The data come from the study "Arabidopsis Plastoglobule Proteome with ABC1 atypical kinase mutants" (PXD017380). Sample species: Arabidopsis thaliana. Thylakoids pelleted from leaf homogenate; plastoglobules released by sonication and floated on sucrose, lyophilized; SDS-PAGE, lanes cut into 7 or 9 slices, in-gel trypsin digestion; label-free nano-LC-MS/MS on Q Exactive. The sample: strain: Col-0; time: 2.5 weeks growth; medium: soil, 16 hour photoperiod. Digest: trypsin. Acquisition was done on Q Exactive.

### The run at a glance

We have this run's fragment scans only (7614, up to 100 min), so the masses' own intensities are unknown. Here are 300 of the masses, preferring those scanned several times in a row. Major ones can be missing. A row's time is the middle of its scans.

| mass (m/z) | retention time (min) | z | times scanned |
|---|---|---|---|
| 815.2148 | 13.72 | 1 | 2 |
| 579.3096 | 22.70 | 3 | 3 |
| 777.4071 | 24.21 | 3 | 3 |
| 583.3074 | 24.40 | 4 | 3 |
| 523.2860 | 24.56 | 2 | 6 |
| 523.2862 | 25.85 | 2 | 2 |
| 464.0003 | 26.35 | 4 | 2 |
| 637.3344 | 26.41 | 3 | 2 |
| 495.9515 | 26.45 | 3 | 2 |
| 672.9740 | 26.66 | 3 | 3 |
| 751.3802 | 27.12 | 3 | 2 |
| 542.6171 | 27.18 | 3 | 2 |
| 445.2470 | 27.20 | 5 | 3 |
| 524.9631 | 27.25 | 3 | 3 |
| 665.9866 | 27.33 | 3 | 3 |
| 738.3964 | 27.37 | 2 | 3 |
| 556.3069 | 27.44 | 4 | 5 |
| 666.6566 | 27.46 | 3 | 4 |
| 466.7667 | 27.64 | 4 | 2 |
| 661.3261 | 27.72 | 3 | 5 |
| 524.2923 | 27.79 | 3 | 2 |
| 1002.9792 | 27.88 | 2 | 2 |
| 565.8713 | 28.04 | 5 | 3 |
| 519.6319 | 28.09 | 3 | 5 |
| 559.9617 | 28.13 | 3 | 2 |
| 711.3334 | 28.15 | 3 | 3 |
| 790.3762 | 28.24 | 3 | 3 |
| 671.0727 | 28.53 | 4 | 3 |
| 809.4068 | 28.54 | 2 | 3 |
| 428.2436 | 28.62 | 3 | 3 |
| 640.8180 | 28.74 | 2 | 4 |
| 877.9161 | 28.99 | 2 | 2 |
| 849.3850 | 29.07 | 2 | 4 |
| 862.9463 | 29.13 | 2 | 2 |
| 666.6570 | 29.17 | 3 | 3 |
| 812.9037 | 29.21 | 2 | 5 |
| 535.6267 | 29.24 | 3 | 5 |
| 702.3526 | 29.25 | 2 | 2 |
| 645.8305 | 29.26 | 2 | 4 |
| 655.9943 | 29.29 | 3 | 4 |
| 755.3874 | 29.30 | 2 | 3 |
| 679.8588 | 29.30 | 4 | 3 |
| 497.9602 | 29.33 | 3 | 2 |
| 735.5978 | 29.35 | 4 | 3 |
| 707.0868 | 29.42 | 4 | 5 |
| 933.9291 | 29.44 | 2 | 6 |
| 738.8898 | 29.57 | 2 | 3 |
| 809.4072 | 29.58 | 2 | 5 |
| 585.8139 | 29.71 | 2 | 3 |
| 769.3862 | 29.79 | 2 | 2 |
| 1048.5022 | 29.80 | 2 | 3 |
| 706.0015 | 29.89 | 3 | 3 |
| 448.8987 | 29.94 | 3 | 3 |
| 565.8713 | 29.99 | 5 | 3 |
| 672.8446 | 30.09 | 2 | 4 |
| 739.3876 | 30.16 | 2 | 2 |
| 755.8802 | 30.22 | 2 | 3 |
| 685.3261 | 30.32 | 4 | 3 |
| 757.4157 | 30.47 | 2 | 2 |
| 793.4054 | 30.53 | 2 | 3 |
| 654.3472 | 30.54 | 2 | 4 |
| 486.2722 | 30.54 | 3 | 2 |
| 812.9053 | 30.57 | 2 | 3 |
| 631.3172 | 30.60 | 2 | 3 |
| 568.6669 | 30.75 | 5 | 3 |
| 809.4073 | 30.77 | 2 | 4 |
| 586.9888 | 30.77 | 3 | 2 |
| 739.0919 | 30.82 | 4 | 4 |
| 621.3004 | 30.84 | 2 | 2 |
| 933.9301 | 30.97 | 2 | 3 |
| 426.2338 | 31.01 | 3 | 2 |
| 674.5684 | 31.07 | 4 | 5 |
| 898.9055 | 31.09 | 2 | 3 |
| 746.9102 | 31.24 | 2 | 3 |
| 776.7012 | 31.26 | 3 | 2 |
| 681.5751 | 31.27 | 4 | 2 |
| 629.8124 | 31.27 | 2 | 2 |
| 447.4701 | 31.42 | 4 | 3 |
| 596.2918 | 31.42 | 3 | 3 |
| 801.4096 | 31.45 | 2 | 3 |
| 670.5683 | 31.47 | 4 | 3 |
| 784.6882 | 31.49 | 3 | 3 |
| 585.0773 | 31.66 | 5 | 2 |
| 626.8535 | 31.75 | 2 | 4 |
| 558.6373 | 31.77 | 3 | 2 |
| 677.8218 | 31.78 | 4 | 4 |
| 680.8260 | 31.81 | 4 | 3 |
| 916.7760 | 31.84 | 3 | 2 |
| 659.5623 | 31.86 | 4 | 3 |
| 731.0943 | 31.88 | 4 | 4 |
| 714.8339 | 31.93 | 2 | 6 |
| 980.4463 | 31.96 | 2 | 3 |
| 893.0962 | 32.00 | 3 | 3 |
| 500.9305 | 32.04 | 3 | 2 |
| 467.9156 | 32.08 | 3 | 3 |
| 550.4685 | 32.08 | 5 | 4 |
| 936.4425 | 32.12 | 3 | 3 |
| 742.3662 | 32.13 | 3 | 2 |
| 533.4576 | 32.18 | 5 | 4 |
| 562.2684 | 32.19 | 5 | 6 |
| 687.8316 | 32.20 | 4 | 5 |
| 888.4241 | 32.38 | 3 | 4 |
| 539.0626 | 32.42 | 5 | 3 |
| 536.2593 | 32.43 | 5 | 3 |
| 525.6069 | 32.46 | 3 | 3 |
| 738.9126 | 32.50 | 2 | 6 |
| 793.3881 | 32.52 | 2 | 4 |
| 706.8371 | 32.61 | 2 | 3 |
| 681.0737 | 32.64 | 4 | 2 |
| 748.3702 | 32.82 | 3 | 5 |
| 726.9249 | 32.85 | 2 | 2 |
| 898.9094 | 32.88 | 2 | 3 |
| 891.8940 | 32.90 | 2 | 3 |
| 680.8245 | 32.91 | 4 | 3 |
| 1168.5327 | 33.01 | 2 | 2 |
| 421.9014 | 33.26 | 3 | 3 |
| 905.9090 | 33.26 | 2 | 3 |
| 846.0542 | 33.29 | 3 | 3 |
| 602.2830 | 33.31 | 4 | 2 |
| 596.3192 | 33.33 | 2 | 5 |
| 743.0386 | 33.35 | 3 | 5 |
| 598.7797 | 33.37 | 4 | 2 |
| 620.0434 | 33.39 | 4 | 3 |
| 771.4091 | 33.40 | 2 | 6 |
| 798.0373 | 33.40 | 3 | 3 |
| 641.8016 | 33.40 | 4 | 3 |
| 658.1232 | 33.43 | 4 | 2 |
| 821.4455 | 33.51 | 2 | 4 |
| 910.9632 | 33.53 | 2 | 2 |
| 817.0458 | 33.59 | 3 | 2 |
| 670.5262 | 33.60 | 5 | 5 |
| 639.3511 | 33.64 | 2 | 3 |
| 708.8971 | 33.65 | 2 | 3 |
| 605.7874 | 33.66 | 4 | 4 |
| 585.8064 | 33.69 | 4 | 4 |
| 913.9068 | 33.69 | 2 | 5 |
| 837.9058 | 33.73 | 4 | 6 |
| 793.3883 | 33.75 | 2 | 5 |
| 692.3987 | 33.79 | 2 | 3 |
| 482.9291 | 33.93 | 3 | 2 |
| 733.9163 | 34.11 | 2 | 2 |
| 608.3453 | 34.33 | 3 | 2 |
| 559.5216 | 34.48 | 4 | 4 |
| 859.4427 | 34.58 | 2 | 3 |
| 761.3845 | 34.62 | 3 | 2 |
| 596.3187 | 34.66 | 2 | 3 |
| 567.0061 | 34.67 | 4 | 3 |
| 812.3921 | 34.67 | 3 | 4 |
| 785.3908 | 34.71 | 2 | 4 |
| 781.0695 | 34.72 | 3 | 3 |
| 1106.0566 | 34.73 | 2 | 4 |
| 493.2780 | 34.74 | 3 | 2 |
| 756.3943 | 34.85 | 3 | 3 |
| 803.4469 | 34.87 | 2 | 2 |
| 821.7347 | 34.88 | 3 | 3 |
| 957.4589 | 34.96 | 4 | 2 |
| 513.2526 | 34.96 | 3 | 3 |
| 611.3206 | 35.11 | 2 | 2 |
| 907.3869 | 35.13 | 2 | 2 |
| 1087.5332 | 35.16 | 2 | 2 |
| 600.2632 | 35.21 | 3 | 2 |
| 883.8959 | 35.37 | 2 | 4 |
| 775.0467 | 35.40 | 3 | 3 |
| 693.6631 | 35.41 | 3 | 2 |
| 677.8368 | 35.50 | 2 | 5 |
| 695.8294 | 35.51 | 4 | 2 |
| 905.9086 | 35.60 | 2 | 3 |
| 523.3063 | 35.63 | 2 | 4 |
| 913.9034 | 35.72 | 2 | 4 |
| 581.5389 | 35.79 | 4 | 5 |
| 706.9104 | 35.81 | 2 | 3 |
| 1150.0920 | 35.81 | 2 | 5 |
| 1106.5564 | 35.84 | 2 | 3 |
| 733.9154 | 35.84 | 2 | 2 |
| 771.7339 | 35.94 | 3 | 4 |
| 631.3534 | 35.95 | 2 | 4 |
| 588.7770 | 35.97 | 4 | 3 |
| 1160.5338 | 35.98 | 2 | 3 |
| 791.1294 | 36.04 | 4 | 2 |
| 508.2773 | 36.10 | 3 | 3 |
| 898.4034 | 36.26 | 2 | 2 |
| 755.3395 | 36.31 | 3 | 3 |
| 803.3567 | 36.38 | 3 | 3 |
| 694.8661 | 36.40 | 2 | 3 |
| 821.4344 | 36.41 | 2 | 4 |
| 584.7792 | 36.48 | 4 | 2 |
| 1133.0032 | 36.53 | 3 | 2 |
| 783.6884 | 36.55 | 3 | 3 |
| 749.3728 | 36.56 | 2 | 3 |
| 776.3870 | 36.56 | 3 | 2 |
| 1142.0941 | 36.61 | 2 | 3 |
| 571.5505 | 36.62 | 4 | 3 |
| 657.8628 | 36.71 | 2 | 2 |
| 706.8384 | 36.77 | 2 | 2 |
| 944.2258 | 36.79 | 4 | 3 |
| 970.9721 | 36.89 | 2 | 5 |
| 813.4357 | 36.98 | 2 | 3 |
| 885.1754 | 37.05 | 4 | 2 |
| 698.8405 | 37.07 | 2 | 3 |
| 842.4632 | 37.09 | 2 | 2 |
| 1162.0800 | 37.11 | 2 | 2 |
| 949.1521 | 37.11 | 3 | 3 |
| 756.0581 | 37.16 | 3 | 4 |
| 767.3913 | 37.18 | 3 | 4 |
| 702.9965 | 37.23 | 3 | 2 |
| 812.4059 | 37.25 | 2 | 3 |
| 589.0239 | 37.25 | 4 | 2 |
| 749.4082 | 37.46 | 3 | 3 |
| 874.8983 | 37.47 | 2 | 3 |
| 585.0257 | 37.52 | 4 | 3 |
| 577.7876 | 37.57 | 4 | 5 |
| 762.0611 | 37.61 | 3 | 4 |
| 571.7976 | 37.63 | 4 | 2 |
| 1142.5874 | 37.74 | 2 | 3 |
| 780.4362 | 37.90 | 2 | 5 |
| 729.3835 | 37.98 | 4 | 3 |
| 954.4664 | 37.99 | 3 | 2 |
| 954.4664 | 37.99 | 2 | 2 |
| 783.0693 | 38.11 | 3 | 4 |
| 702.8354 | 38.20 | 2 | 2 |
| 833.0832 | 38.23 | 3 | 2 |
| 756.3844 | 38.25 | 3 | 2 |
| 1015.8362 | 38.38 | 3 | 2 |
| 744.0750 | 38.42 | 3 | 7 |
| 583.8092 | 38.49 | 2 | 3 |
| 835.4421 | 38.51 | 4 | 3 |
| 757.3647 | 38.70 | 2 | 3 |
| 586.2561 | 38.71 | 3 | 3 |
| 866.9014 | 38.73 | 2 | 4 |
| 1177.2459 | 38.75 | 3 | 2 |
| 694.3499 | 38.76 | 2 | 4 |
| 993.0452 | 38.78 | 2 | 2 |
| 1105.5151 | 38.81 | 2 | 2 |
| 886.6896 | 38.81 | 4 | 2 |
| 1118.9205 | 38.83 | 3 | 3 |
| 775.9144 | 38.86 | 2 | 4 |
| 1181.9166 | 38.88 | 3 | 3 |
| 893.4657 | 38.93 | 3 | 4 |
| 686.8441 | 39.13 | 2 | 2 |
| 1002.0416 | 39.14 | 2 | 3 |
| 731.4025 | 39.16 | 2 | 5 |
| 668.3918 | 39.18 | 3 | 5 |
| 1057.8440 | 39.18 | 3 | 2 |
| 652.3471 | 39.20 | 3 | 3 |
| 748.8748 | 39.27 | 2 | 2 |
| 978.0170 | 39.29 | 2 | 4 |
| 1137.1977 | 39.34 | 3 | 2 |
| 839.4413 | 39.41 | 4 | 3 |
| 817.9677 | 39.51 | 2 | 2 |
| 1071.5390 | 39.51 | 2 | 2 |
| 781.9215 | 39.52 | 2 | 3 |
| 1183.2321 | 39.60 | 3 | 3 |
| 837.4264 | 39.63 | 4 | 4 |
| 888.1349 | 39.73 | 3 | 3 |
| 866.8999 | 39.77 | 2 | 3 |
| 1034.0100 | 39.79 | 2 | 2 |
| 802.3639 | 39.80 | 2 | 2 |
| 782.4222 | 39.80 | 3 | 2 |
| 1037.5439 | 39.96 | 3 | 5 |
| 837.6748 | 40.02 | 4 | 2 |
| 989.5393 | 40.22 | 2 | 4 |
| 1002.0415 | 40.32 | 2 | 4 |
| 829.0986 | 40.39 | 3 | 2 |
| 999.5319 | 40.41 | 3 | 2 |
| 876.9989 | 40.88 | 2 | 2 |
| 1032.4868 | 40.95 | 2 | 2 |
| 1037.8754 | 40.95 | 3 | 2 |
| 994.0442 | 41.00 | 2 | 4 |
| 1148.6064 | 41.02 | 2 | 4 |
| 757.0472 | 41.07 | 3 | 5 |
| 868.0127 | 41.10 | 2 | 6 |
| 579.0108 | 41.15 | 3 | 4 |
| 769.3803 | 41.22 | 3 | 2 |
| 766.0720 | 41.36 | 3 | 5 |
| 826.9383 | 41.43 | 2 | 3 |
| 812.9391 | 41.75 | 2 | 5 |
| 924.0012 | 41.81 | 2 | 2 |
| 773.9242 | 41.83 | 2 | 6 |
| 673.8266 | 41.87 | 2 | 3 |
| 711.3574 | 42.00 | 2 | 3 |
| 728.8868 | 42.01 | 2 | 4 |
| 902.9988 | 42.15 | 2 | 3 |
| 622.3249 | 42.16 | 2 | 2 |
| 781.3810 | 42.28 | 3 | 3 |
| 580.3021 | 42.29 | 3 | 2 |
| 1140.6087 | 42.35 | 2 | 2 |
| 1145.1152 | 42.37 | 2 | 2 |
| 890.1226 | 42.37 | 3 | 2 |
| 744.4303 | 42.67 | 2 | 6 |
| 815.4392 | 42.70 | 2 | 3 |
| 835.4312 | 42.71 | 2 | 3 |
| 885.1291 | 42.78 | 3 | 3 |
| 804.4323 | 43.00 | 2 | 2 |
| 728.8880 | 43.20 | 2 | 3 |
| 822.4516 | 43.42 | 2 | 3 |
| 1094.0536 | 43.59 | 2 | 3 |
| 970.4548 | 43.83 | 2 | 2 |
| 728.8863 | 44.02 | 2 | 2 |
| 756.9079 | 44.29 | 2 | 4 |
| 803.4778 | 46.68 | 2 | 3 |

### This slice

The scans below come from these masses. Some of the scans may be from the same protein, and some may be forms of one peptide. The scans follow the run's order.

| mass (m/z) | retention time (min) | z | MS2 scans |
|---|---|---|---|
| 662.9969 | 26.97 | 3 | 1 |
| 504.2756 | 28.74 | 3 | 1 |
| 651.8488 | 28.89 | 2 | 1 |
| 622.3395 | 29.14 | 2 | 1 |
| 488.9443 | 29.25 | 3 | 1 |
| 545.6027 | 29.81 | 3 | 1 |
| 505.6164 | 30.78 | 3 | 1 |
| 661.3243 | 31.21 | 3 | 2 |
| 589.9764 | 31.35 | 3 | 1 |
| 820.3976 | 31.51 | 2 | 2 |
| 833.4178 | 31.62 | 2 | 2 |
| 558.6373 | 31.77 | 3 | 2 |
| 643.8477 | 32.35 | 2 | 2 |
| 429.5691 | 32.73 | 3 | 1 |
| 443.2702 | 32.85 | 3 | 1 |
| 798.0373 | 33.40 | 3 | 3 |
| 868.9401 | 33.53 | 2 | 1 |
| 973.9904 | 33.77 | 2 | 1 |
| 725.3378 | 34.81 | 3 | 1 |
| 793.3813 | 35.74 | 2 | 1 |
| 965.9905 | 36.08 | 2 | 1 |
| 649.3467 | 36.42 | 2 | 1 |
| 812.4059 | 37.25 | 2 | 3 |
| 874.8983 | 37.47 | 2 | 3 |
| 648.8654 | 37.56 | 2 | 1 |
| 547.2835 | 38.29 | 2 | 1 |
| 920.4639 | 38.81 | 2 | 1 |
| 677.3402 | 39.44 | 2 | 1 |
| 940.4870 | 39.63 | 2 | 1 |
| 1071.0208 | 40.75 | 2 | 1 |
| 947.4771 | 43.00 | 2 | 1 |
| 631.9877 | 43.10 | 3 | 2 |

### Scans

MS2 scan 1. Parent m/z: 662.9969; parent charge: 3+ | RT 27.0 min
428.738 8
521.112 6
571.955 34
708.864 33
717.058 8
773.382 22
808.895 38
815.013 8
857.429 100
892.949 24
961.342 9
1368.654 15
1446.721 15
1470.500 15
Assignment: TTAPAESTASVDADRLEPR [fairly high, 90%]
Ions assigned:
m/z 428.74: y7²⁺
m/z 708.86: y13²⁺
m/z 773.38: y14²⁺
m/z 808.90: y15²⁺
m/z 857.43: y16²⁺
m/z 571.96: y16³⁺
m/z 892.95: y17²⁺

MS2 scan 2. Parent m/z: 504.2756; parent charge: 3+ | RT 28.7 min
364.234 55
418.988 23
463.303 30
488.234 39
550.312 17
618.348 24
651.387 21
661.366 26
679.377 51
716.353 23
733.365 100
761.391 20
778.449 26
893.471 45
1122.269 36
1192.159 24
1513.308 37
Assignment: LLHVSEVDIQETK [fairly high, 90%]
Ions assigned:
m/z 618.35: y5
m/z 733.37: y6
m/z 364.23: b3
m/z 463.30: b4
m/z 679.38: b6
m/z 778.45: b7
m/z 893.47: b8
m/z 488.23: y4-NH3
m/z 716.35: y6-NH3
m/z 661.37: b6-H2O
m/z 651.39: a6

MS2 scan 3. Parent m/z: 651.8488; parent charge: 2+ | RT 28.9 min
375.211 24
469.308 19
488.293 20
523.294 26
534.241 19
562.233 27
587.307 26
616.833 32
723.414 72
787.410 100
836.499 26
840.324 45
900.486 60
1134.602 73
Assignment: APSFLSIHM[Oxidation]GVK [fairly high, 90%]
Ions assigned:
m/z 587.31: y5
m/z 787.41: y7
m/z 900.49: y8
m/z 1134.60: y10
m/z 723.41: y7-CH4SO
m/z 836.50: y8-CH4SO

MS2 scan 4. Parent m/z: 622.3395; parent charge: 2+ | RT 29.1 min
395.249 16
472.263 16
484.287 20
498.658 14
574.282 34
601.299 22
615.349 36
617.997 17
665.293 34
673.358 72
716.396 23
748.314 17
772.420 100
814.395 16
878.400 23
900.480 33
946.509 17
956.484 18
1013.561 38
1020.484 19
Assignment: MVIQVVSENPK [high, 99%]
Ions assigned:
m/z 574.28: y5
m/z 673.36: y6
m/z 772.42: y7
m/z 900.48: y8
m/z 1013.56: y9
m/z 472.26: b4
Probably mixed in: GTNSDTTAVAANVVM[Oxidation]DER (3+, m/z 622.96): y5 665.29, b8 748.31, y7 878.40, y9 1020.48

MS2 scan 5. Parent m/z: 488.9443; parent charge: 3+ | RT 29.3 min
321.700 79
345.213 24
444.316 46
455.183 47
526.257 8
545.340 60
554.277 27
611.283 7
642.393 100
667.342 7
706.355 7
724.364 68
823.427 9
Assignment: STHEVLGVPTVVAR [fairly high, 90%]
Ions assigned:
m/z 545.34: y5
m/z 642.39: y6
m/z 321.70: y6²⁺
m/z 455.18: b4
m/z 667.34: b6
m/z 724.36: b7
m/z 823.43: b8
m/z 706.36: b7-H2O

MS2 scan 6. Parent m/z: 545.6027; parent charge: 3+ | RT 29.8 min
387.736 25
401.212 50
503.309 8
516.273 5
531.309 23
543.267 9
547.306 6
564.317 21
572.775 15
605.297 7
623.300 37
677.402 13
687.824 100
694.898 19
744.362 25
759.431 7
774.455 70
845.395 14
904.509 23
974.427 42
Assignment: FLETGASAWRDPER [fairly high, 90%]
Ions assigned:
m/z 401.21: y3
m/z 572.78: y10²⁺
m/z 623.30: y11²⁺
m/z 687.82: y12²⁺
m/z 744.36: y13²⁺

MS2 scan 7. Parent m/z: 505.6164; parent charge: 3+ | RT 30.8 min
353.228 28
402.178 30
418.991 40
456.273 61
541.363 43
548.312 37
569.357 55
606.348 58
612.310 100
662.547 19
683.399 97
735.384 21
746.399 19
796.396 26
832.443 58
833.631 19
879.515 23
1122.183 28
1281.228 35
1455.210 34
Assignment: RLWINPETVTASK [fairly high, 90%]
Ions assigned:
m/z 606.35: y6
m/z 735.38: y7
m/z 832.44: y8
m/z 456.27: b3
m/z 569.36: b4
m/z 683.40: b5
m/z 541.36: a4

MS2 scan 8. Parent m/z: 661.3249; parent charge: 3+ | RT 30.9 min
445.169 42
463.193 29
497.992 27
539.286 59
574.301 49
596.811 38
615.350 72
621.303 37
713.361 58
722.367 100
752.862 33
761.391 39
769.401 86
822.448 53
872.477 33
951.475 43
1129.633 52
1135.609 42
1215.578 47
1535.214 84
Assignment: not identified

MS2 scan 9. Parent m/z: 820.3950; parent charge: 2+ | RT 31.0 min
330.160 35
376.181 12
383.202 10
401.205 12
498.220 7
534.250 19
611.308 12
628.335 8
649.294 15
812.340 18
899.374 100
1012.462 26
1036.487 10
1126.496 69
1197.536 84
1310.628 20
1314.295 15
Assignment: ISELANISYDSANDK [high, 99%]
Ions assigned:
m/z 376.18: y3
m/z 534.25: y5
m/z 812.34: y7
m/z 899.37: y8
m/z 1012.46: y9
m/z 1126.50: y10
m/z 1197.54: y11
m/z 1310.63: y12
m/z 330.16: b3
m/z 628.34: b6
m/z 498.22: y9-NH3²⁺
m/z 611.31: b6-NH3
m/z 401.21: int SELA

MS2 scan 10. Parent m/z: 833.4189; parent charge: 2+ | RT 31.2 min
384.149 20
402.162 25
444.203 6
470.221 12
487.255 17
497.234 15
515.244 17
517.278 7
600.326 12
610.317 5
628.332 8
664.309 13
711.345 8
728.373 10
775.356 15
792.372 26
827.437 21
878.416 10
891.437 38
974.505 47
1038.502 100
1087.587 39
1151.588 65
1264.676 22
Assignment: AGGSEILFVQM[Oxidation]QQNK [high, 99%]
Ions assigned:
m/z 517.28: y4
m/z 664.31: y5
m/z 792.37: y6
m/z 891.44: y7
m/z 1038.50: y8
m/z 1151.59: y9
m/z 1264.68: y10
m/z 402.16: b5
m/z 515.24: b6
m/z 628.33: b7
m/z 728.37: y6-CH4SO
m/z 827.44: y7-CH4SO
m/z 974.51: y8-CH4SO
m/z 1087.59: y9-CH4SO
m/z 384.15: b5-H2O
m/z 497.23: b6-H2O
m/z 610.32: b7-H2O
m/z 487.26: a6

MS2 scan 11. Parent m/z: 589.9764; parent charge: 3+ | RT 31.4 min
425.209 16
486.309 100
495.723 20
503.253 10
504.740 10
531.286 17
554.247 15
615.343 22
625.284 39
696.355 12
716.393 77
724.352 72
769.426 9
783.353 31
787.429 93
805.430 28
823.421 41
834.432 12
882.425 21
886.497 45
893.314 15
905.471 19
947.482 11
Assignment: ASPPTEEAVVATEPLTR [fairly high, 90%]
Ions assigned:
m/z 486.31: y4
m/z 615.34: y5
m/z 716.39: y6
m/z 787.43: y7
m/z 886.50: y8
m/z 805.43: y15²⁺
m/z 783.35: b8
m/z 882.43: b9
m/z 769.43: y7-H2O
m/z 554.25: int PPTEE
m/z 625.28: int PPTEEA

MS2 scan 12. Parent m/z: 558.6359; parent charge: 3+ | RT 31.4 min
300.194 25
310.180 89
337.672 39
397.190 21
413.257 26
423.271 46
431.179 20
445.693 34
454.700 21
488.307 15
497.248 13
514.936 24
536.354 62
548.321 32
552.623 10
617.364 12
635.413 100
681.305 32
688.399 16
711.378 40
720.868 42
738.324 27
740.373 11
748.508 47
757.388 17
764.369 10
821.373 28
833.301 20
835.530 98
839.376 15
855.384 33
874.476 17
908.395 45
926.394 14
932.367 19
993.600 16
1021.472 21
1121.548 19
Assignment: LHGPEM[Oxidation]GTSIVLIYK [high, 98%]
Ions assigned:
m/z 310.18: y2
m/z 536.35: y4
m/z 635.41: y5
m/z 748.51: y6
m/z 835.53: y7
m/z 993.60: y9
m/z 681.31: b6
m/z 738.32: b7
m/z 839.38: b8
m/z 926.39: b9
m/z 821.37: b8-H2O
m/z 908.40: b9-H2O
m/z 454.70: b9-H2O²⁺
m/z 1021.47: b10-H2O
m/z 552.62: precursor-H2O³⁺
m/z 300.19: int SIV

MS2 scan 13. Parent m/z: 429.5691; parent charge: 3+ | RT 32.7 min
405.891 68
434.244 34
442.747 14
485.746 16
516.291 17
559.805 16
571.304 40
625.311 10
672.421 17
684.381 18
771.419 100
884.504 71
Relative to scan 3, the neutral mass is about 16.00 Da lighter. Moved by the same mass: that scan's y5 to 571.30, y7 to 771.42, y8 to 884.50.
Assignment: APSFLSIHMGVK [high, 99%]
Ions assigned:
m/z 434.24: y4
m/z 571.30: y5
m/z 684.38: y6
m/z 771.42: y7
m/z 884.50: y8
m/z 559.81: y10²⁺
m/z 405.89: y11³⁺
m/z 516.29: b5

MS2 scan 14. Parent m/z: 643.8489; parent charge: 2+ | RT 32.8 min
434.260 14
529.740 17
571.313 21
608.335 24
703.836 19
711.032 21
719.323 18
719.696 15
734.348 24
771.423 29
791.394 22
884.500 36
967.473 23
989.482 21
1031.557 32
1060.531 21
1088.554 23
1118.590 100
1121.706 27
Same neutral mass as scan 13, in a different charge state and at about the same time. Shared peaks include scan 13's y5, y7 and y8.
Assignment: APSFLSIHMGVK [high, 99%]
Ions assigned:
m/z 571.31: y5
m/z 771.42: y7
m/z 884.50: y8
m/z 1031.56: y9
m/z 1118.59: y10
m/z 608.34: y11²⁺

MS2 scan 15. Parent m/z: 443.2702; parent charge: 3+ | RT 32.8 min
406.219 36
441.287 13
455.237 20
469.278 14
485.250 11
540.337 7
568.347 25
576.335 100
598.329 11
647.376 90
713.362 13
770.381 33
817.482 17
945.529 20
Assignment: VVIAGAGLAGLSTAK [fairly high, 90%]
Ions assigned:
m/z 576.34: y6
m/z 647.38: y7
m/z 817.48: y9
m/z 945.53: y11
m/z 568.35: b7

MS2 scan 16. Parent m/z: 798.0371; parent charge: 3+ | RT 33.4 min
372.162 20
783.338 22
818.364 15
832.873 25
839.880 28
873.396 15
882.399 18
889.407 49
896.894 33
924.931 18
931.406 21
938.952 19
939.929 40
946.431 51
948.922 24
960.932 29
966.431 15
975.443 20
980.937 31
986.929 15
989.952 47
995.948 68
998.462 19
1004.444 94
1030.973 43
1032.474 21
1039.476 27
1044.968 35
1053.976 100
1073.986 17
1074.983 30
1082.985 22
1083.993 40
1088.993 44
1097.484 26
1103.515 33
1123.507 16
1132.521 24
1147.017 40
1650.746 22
Assignment: NLSSVNTVAQM[Oxidation]GSGEYADKGYGK [low, 45%]
Ions assigned:
m/z 889.41: y17²⁺
m/z 946.43: y18²⁺
m/z 995.95: y19²⁺
m/z 1039.48: y20²⁺
m/z 1082.99: y21²⁺
m/z 1123.51: b22²⁺
m/z 1030.97: y20-NH3²⁺
m/z 1073.99: y21-H2O²⁺
m/z 1004.44: b20-H2O²⁺

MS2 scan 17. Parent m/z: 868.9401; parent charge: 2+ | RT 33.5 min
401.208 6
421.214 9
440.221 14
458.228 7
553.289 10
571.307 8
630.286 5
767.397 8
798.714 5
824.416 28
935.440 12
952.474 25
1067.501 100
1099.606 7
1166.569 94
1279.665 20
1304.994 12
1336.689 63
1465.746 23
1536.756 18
Assignment: SLAEGLVDQGSEIQYK [high, 99%]
Ions assigned:
m/z 767.40: y6
m/z 824.42: y7
m/z 952.47: y8
m/z 1067.50: y9
m/z 1166.57: y10
m/z 1279.67: y11
m/z 1336.69: y12
m/z 1465.75: y13
m/z 1536.76: y14
m/z 401.21: b4
m/z 458.23: b5
m/z 571.31: b6
m/z 421.21: y3-NH3
m/z 935.44: y8-NH3
m/z 440.22: b5-H2O
m/z 553.29: b6-H2O

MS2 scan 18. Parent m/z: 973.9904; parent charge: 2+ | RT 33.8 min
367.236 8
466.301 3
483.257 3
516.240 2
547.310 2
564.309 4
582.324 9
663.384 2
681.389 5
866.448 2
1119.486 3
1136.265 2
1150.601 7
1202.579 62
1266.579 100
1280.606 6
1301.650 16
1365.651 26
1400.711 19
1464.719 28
Assignment: AGSPGIVVPQAGFVSM[Oxidation]EER [low, 60%]
Ions assigned:
m/z 1266.58: y11
m/z 1365.65: y12
m/z 1464.72: y13
m/z 866.45: y16²⁺
m/z 483.26: b6
m/z 582.32: b7
m/z 681.39: b8
m/z 516.24: y4-CH4SO
m/z 1202.58: y11-CH4SO
m/z 1301.65: y12-CH4SO
m/z 1400.71: y13-CH4SO
m/z 564.31: b7-H2O
m/z 663.38: b8-H2O
m/z 367.24: int PGIV
m/z 466.30: int PGIVV

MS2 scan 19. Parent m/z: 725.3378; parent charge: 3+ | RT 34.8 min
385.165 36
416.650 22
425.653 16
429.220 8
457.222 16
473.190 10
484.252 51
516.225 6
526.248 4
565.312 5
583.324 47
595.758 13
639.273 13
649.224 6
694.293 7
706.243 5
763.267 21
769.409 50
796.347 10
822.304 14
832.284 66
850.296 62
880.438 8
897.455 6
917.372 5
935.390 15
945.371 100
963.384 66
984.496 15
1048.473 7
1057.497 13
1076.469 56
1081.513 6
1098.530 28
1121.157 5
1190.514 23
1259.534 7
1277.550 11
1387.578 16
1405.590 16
Assignment: unknown

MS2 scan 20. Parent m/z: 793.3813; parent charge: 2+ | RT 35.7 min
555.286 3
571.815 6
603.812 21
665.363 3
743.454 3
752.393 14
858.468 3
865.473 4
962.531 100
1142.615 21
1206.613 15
Assignment: YSEPM[Oxidation]PLSTELFR [high, 99%]
Ions assigned:
m/z 665.36: y5
m/z 752.39: y6
m/z 865.47: y7
m/z 962.53: y8
m/z 555.29: y9²⁺
m/z 1206.61: y10
m/z 603.81: y10²⁺
m/z 1142.62: y10-CH4SO
m/z 571.82: y10-CH4SO²⁺

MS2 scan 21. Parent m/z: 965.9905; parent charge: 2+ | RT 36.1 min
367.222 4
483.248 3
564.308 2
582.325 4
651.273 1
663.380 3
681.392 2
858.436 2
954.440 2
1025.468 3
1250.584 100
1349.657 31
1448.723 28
Assignment: AGSPGIVVPQAGFVSMEER [fairly high, 90%]
Ions assigned:
m/z 651.27: y5
m/z 954.44: y8
m/z 1025.47: y9
m/z 1250.58: y11
m/z 1349.66: y12
m/z 1448.72: y13
m/z 858.44: y16²⁺
m/z 483.25: b6
m/z 582.33: b7
m/z 681.39: b8
m/z 564.31: b7-H2O
m/z 663.38: b8-H2O

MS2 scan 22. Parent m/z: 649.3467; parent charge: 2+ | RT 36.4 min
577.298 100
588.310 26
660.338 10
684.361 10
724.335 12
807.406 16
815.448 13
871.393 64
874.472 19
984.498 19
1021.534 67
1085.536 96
Assignment: LVTLFM[Oxidation]PGFEK [high, 99%]
Ions assigned:
m/z 577.30: y5
m/z 724.34: y6
m/z 1085.54: y9
m/z 660.34: y6-CH4SO
m/z 807.41: y7-CH4SO
m/z 1021.53: y9-CH4SO

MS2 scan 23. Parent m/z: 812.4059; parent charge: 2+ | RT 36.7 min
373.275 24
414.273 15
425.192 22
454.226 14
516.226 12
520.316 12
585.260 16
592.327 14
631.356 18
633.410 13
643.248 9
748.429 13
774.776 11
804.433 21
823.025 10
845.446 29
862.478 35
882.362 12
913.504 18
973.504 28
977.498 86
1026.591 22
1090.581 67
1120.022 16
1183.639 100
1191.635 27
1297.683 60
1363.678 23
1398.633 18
Assignment: none found

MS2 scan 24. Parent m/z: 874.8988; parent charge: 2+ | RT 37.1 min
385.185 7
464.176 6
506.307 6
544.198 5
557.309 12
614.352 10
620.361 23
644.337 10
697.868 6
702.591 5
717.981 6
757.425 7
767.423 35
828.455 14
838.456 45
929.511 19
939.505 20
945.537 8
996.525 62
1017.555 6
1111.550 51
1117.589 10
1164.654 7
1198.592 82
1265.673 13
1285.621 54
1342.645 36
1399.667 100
Assignment: none found

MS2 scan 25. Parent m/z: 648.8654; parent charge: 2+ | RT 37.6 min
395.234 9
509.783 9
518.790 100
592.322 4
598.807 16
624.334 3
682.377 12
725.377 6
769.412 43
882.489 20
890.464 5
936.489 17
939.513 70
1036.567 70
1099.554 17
Assignment: LFPGLSSSITFK [high, 99%]
Ions assigned:
m/z 395.23: y3
m/z 682.38: y6
m/z 769.41: y7
m/z 882.49: y8
m/z 939.51: y9
m/z 1036.57: y10
m/z 518.79: y10²⁺
m/z 592.32: y11²⁺
m/z 509.78: y10-H2O²⁺

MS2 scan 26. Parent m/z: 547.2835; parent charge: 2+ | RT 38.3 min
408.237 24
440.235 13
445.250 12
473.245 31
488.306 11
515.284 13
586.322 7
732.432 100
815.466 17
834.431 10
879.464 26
Assignment: DVM[Oxidation]PFDLLK [fairly high, 90%]
Ions assigned:
m/z 488.31: y4
m/z 732.43: y6
m/z 879.46: y7
m/z 440.24: y7²⁺
m/z 815.47: y7-CH4SO
m/z 408.24: y7-CH4SO²⁺
m/z 515.28: precursor-CH4SO²⁺
m/z 586.32: int PFDLL

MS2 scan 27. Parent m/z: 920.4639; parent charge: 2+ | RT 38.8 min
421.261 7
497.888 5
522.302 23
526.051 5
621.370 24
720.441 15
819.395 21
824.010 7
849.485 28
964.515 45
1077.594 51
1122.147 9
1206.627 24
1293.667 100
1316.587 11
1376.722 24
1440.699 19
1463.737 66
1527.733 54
Assignment: LAQSM[Oxidation]SELDEVVTVFR [high, 99%]
Ions assigned:
m/z 421.26: y3
m/z 522.30: y4
m/z 621.37: y5
m/z 720.44: y6
m/z 849.49: y7
m/z 964.52: y8
m/z 1077.59: y9
m/z 1206.63: y10
m/z 1293.67: y11
m/z 1440.70: y12
m/z 1527.73: y13
m/z 1463.74: y13-CH4SO
m/z 819.40: y14-H2O²⁺

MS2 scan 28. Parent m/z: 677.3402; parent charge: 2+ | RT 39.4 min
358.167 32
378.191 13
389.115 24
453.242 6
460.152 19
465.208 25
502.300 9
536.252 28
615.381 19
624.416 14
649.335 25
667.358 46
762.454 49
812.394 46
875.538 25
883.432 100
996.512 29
Assignment: EDLIAYLASGC[Propionamide]K [medium, 70%]
Ions assigned:
m/z 465.21: y4
m/z 536.25: y5
m/z 649.34: y6
m/z 812.39: y7
m/z 883.43: y8
m/z 996.51: y9
m/z 358.17: b3
m/z 453.24: b4-H2O

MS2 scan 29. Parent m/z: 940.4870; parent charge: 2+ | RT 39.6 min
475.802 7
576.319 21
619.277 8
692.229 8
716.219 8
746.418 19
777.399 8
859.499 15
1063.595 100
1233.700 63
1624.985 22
Assignment: AVAEEM[Oxidation]GIGFLGIGFQPK [fairly high, 90%]
Ions assigned:
m/z 576.32: y5
m/z 746.42: y7
m/z 859.50: y8
m/z 1063.60: y10
m/z 1233.70: y12

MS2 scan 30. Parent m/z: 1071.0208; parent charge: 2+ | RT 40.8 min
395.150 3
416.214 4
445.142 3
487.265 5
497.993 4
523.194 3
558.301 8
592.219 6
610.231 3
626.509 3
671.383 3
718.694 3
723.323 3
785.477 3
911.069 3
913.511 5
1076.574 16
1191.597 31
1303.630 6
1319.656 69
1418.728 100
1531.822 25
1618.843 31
Assignment: FC[Carbamidomethyl]SQSIVQDYELLAASGPR [high, 99%]
Ions assigned:
m/z 487.27: y5
m/z 558.30: y6
m/z 671.38: y7
m/z 913.51: y9
m/z 1076.57: y10
m/z 1191.60: y11
m/z 1319.66: y12
m/z 1418.73: y13
m/z 1531.82: y14
m/z 1618.84: y15
m/z 523.19: b4
m/z 610.23: b5
m/z 723.32: b6
m/z 592.22: b5-H2O
m/z 416.21: int SQSI

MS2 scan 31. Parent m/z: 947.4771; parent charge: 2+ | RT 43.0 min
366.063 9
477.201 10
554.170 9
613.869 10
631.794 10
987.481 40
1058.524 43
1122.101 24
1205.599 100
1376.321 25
Assignment: SM[Oxidation]LELVFAPAEEWISR [fairly high, 90%]
Ions assigned:
m/z 987.48: y8
m/z 1058.52: y9
m/z 1205.60: y10
m/z 477.20: b4

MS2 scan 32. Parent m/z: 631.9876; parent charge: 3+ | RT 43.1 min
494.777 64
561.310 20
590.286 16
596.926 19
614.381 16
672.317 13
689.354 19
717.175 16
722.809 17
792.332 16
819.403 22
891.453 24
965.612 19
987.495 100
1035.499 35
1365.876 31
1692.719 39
Assignment: SM[Oxidation]LELVFAPAEEWISR [fairly high, 90%]
Ions assigned:
m/z 561.31: y4
m/z 819.40: y6
m/z 987.50: y8
m/z 590.29: b5
m/z 689.35: b6

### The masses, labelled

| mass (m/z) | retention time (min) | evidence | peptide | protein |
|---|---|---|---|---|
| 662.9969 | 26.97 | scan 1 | TTAPAESTASVDADRLEPR | NIR1 |
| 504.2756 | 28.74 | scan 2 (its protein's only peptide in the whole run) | LLHVSEVDIQETK | TIM44-2 (rests on one peptide) |
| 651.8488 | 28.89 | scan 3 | APSFLSIHM[Oxidation]GVK | CRTISO |
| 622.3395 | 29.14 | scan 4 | MVIQVVSENPK | GATB |
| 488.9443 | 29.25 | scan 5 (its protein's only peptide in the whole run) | STHEVLGVPTVVAR | At1g50450/F11F12_20 (Q94BZ0) (rests on one peptide) |
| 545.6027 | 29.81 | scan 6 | FLETGASAWRDPER | GET3D |
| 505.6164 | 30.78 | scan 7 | RLWINPETVTASK | LSMT-L |
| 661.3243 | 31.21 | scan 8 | unknown | - |
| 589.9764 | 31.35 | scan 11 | ASPPTEEAVVATEPLTR | GSH1 |
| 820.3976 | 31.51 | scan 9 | ISELANISYDSANDK | EMB86 |
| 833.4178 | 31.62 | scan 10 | AGGSEILFVQM[Oxidation]QQNK | LUT2 |
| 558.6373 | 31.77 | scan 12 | LHGPEM[Oxidation]GTSIVLIYK | OVA3 |
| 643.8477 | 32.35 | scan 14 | APSFLSIHMGVK | CRTISO |
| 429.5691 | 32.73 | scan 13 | APSFLSIHMGVK | CRTISO |
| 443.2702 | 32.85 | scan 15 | VVIAGAGLAGLSTAK | PDS |
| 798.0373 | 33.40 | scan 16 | NLSSVNTVAQM[Oxidation]GSGEYADKGYGK (only a guess) | - |
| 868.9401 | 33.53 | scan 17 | SLAEGLVDQGSEIQYK | CRTISO |
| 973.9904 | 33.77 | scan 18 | AGSPGIVVPQAGFVSM[Oxidation]EER (uncertain) | OVA3, if the peptide is right |
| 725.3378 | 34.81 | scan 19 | unknown | - |
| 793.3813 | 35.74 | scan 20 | YSEPM[Oxidation]PLSTELFR | At1g78140 |
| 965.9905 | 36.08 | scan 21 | AGSPGIVVPQAGFVSMEER | OVA3 |
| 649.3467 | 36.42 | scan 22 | LVTLFM[Oxidation]PGFEK | GET3D |
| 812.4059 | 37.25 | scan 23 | unknown | - |
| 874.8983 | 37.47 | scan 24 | unknown | - |
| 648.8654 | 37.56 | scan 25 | LFPGLSSSITFK | CRTISO |
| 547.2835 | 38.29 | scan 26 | DVM[Oxidation]PFDLLK | LUT2 |
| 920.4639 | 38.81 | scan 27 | LAQSM[Oxidation]SELDEVVTVFR | APG3 |
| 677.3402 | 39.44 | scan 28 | EDLIAYLASGC[Propionamide]K (uncertain) | GSH1, if the peptide is right |
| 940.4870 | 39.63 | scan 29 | AVAEEM[Oxidation]GIGFLGIGFQPK | GSH1 |
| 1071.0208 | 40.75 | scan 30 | FC[Carbamidomethyl]SQSIVQDYELLAASGPR | PDS |
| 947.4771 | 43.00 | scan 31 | SM[Oxidation]LELVFAPAEEWISR | PDS |
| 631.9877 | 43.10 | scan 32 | SM[Oxidation]LELVFAPAEEWISR | PDS |

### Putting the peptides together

- Scans 3, 13, 14, 17 and 25: 3 peptides of Prolycopene isomerase, chloroplastic (CRTISO, Q9M9Y8). These scans cover residues 311-326, 388-399 and 486-497 of its 595 residues.
- Scans 6 and 22: 2 peptides of ATPase GET3D, chloroplastic (GET3D, Q6DYE4). These scans cover residues 273-286 and 395-405 of its 455 residues.
- Scans 10 and 26: 2 peptides of Lycopene epsilon cyclase, chloroplastic (LUT2, Q38932). These scans cover residues 73-87 and 328-336 of its 524 residues.
- Scans 11 and 29: 2 peptides of Glutamate--cysteine ligase, chloroplastic (GSH1, P46309). These scans cover residues 75-91 and 198-215 of its 522 residues. Scan 28 may belong here too.
- Scans 12 and 21: 2 peptides of Glutamate--tRNA ligase, chloroplastic/mitochondrial (OVA3, Q9FEA2). These scans cover residues 509-542 of its 570 residues. Scan 18 may belong here too.
- Scans 15, 30, 31 and 32: 3 peptides of 15-cis-phytoene desaturase, chloroplastic/chromoplastic (PDS, Q07356). These scans cover residues 95-109, 436-451 and 538-556 of its 566 residues.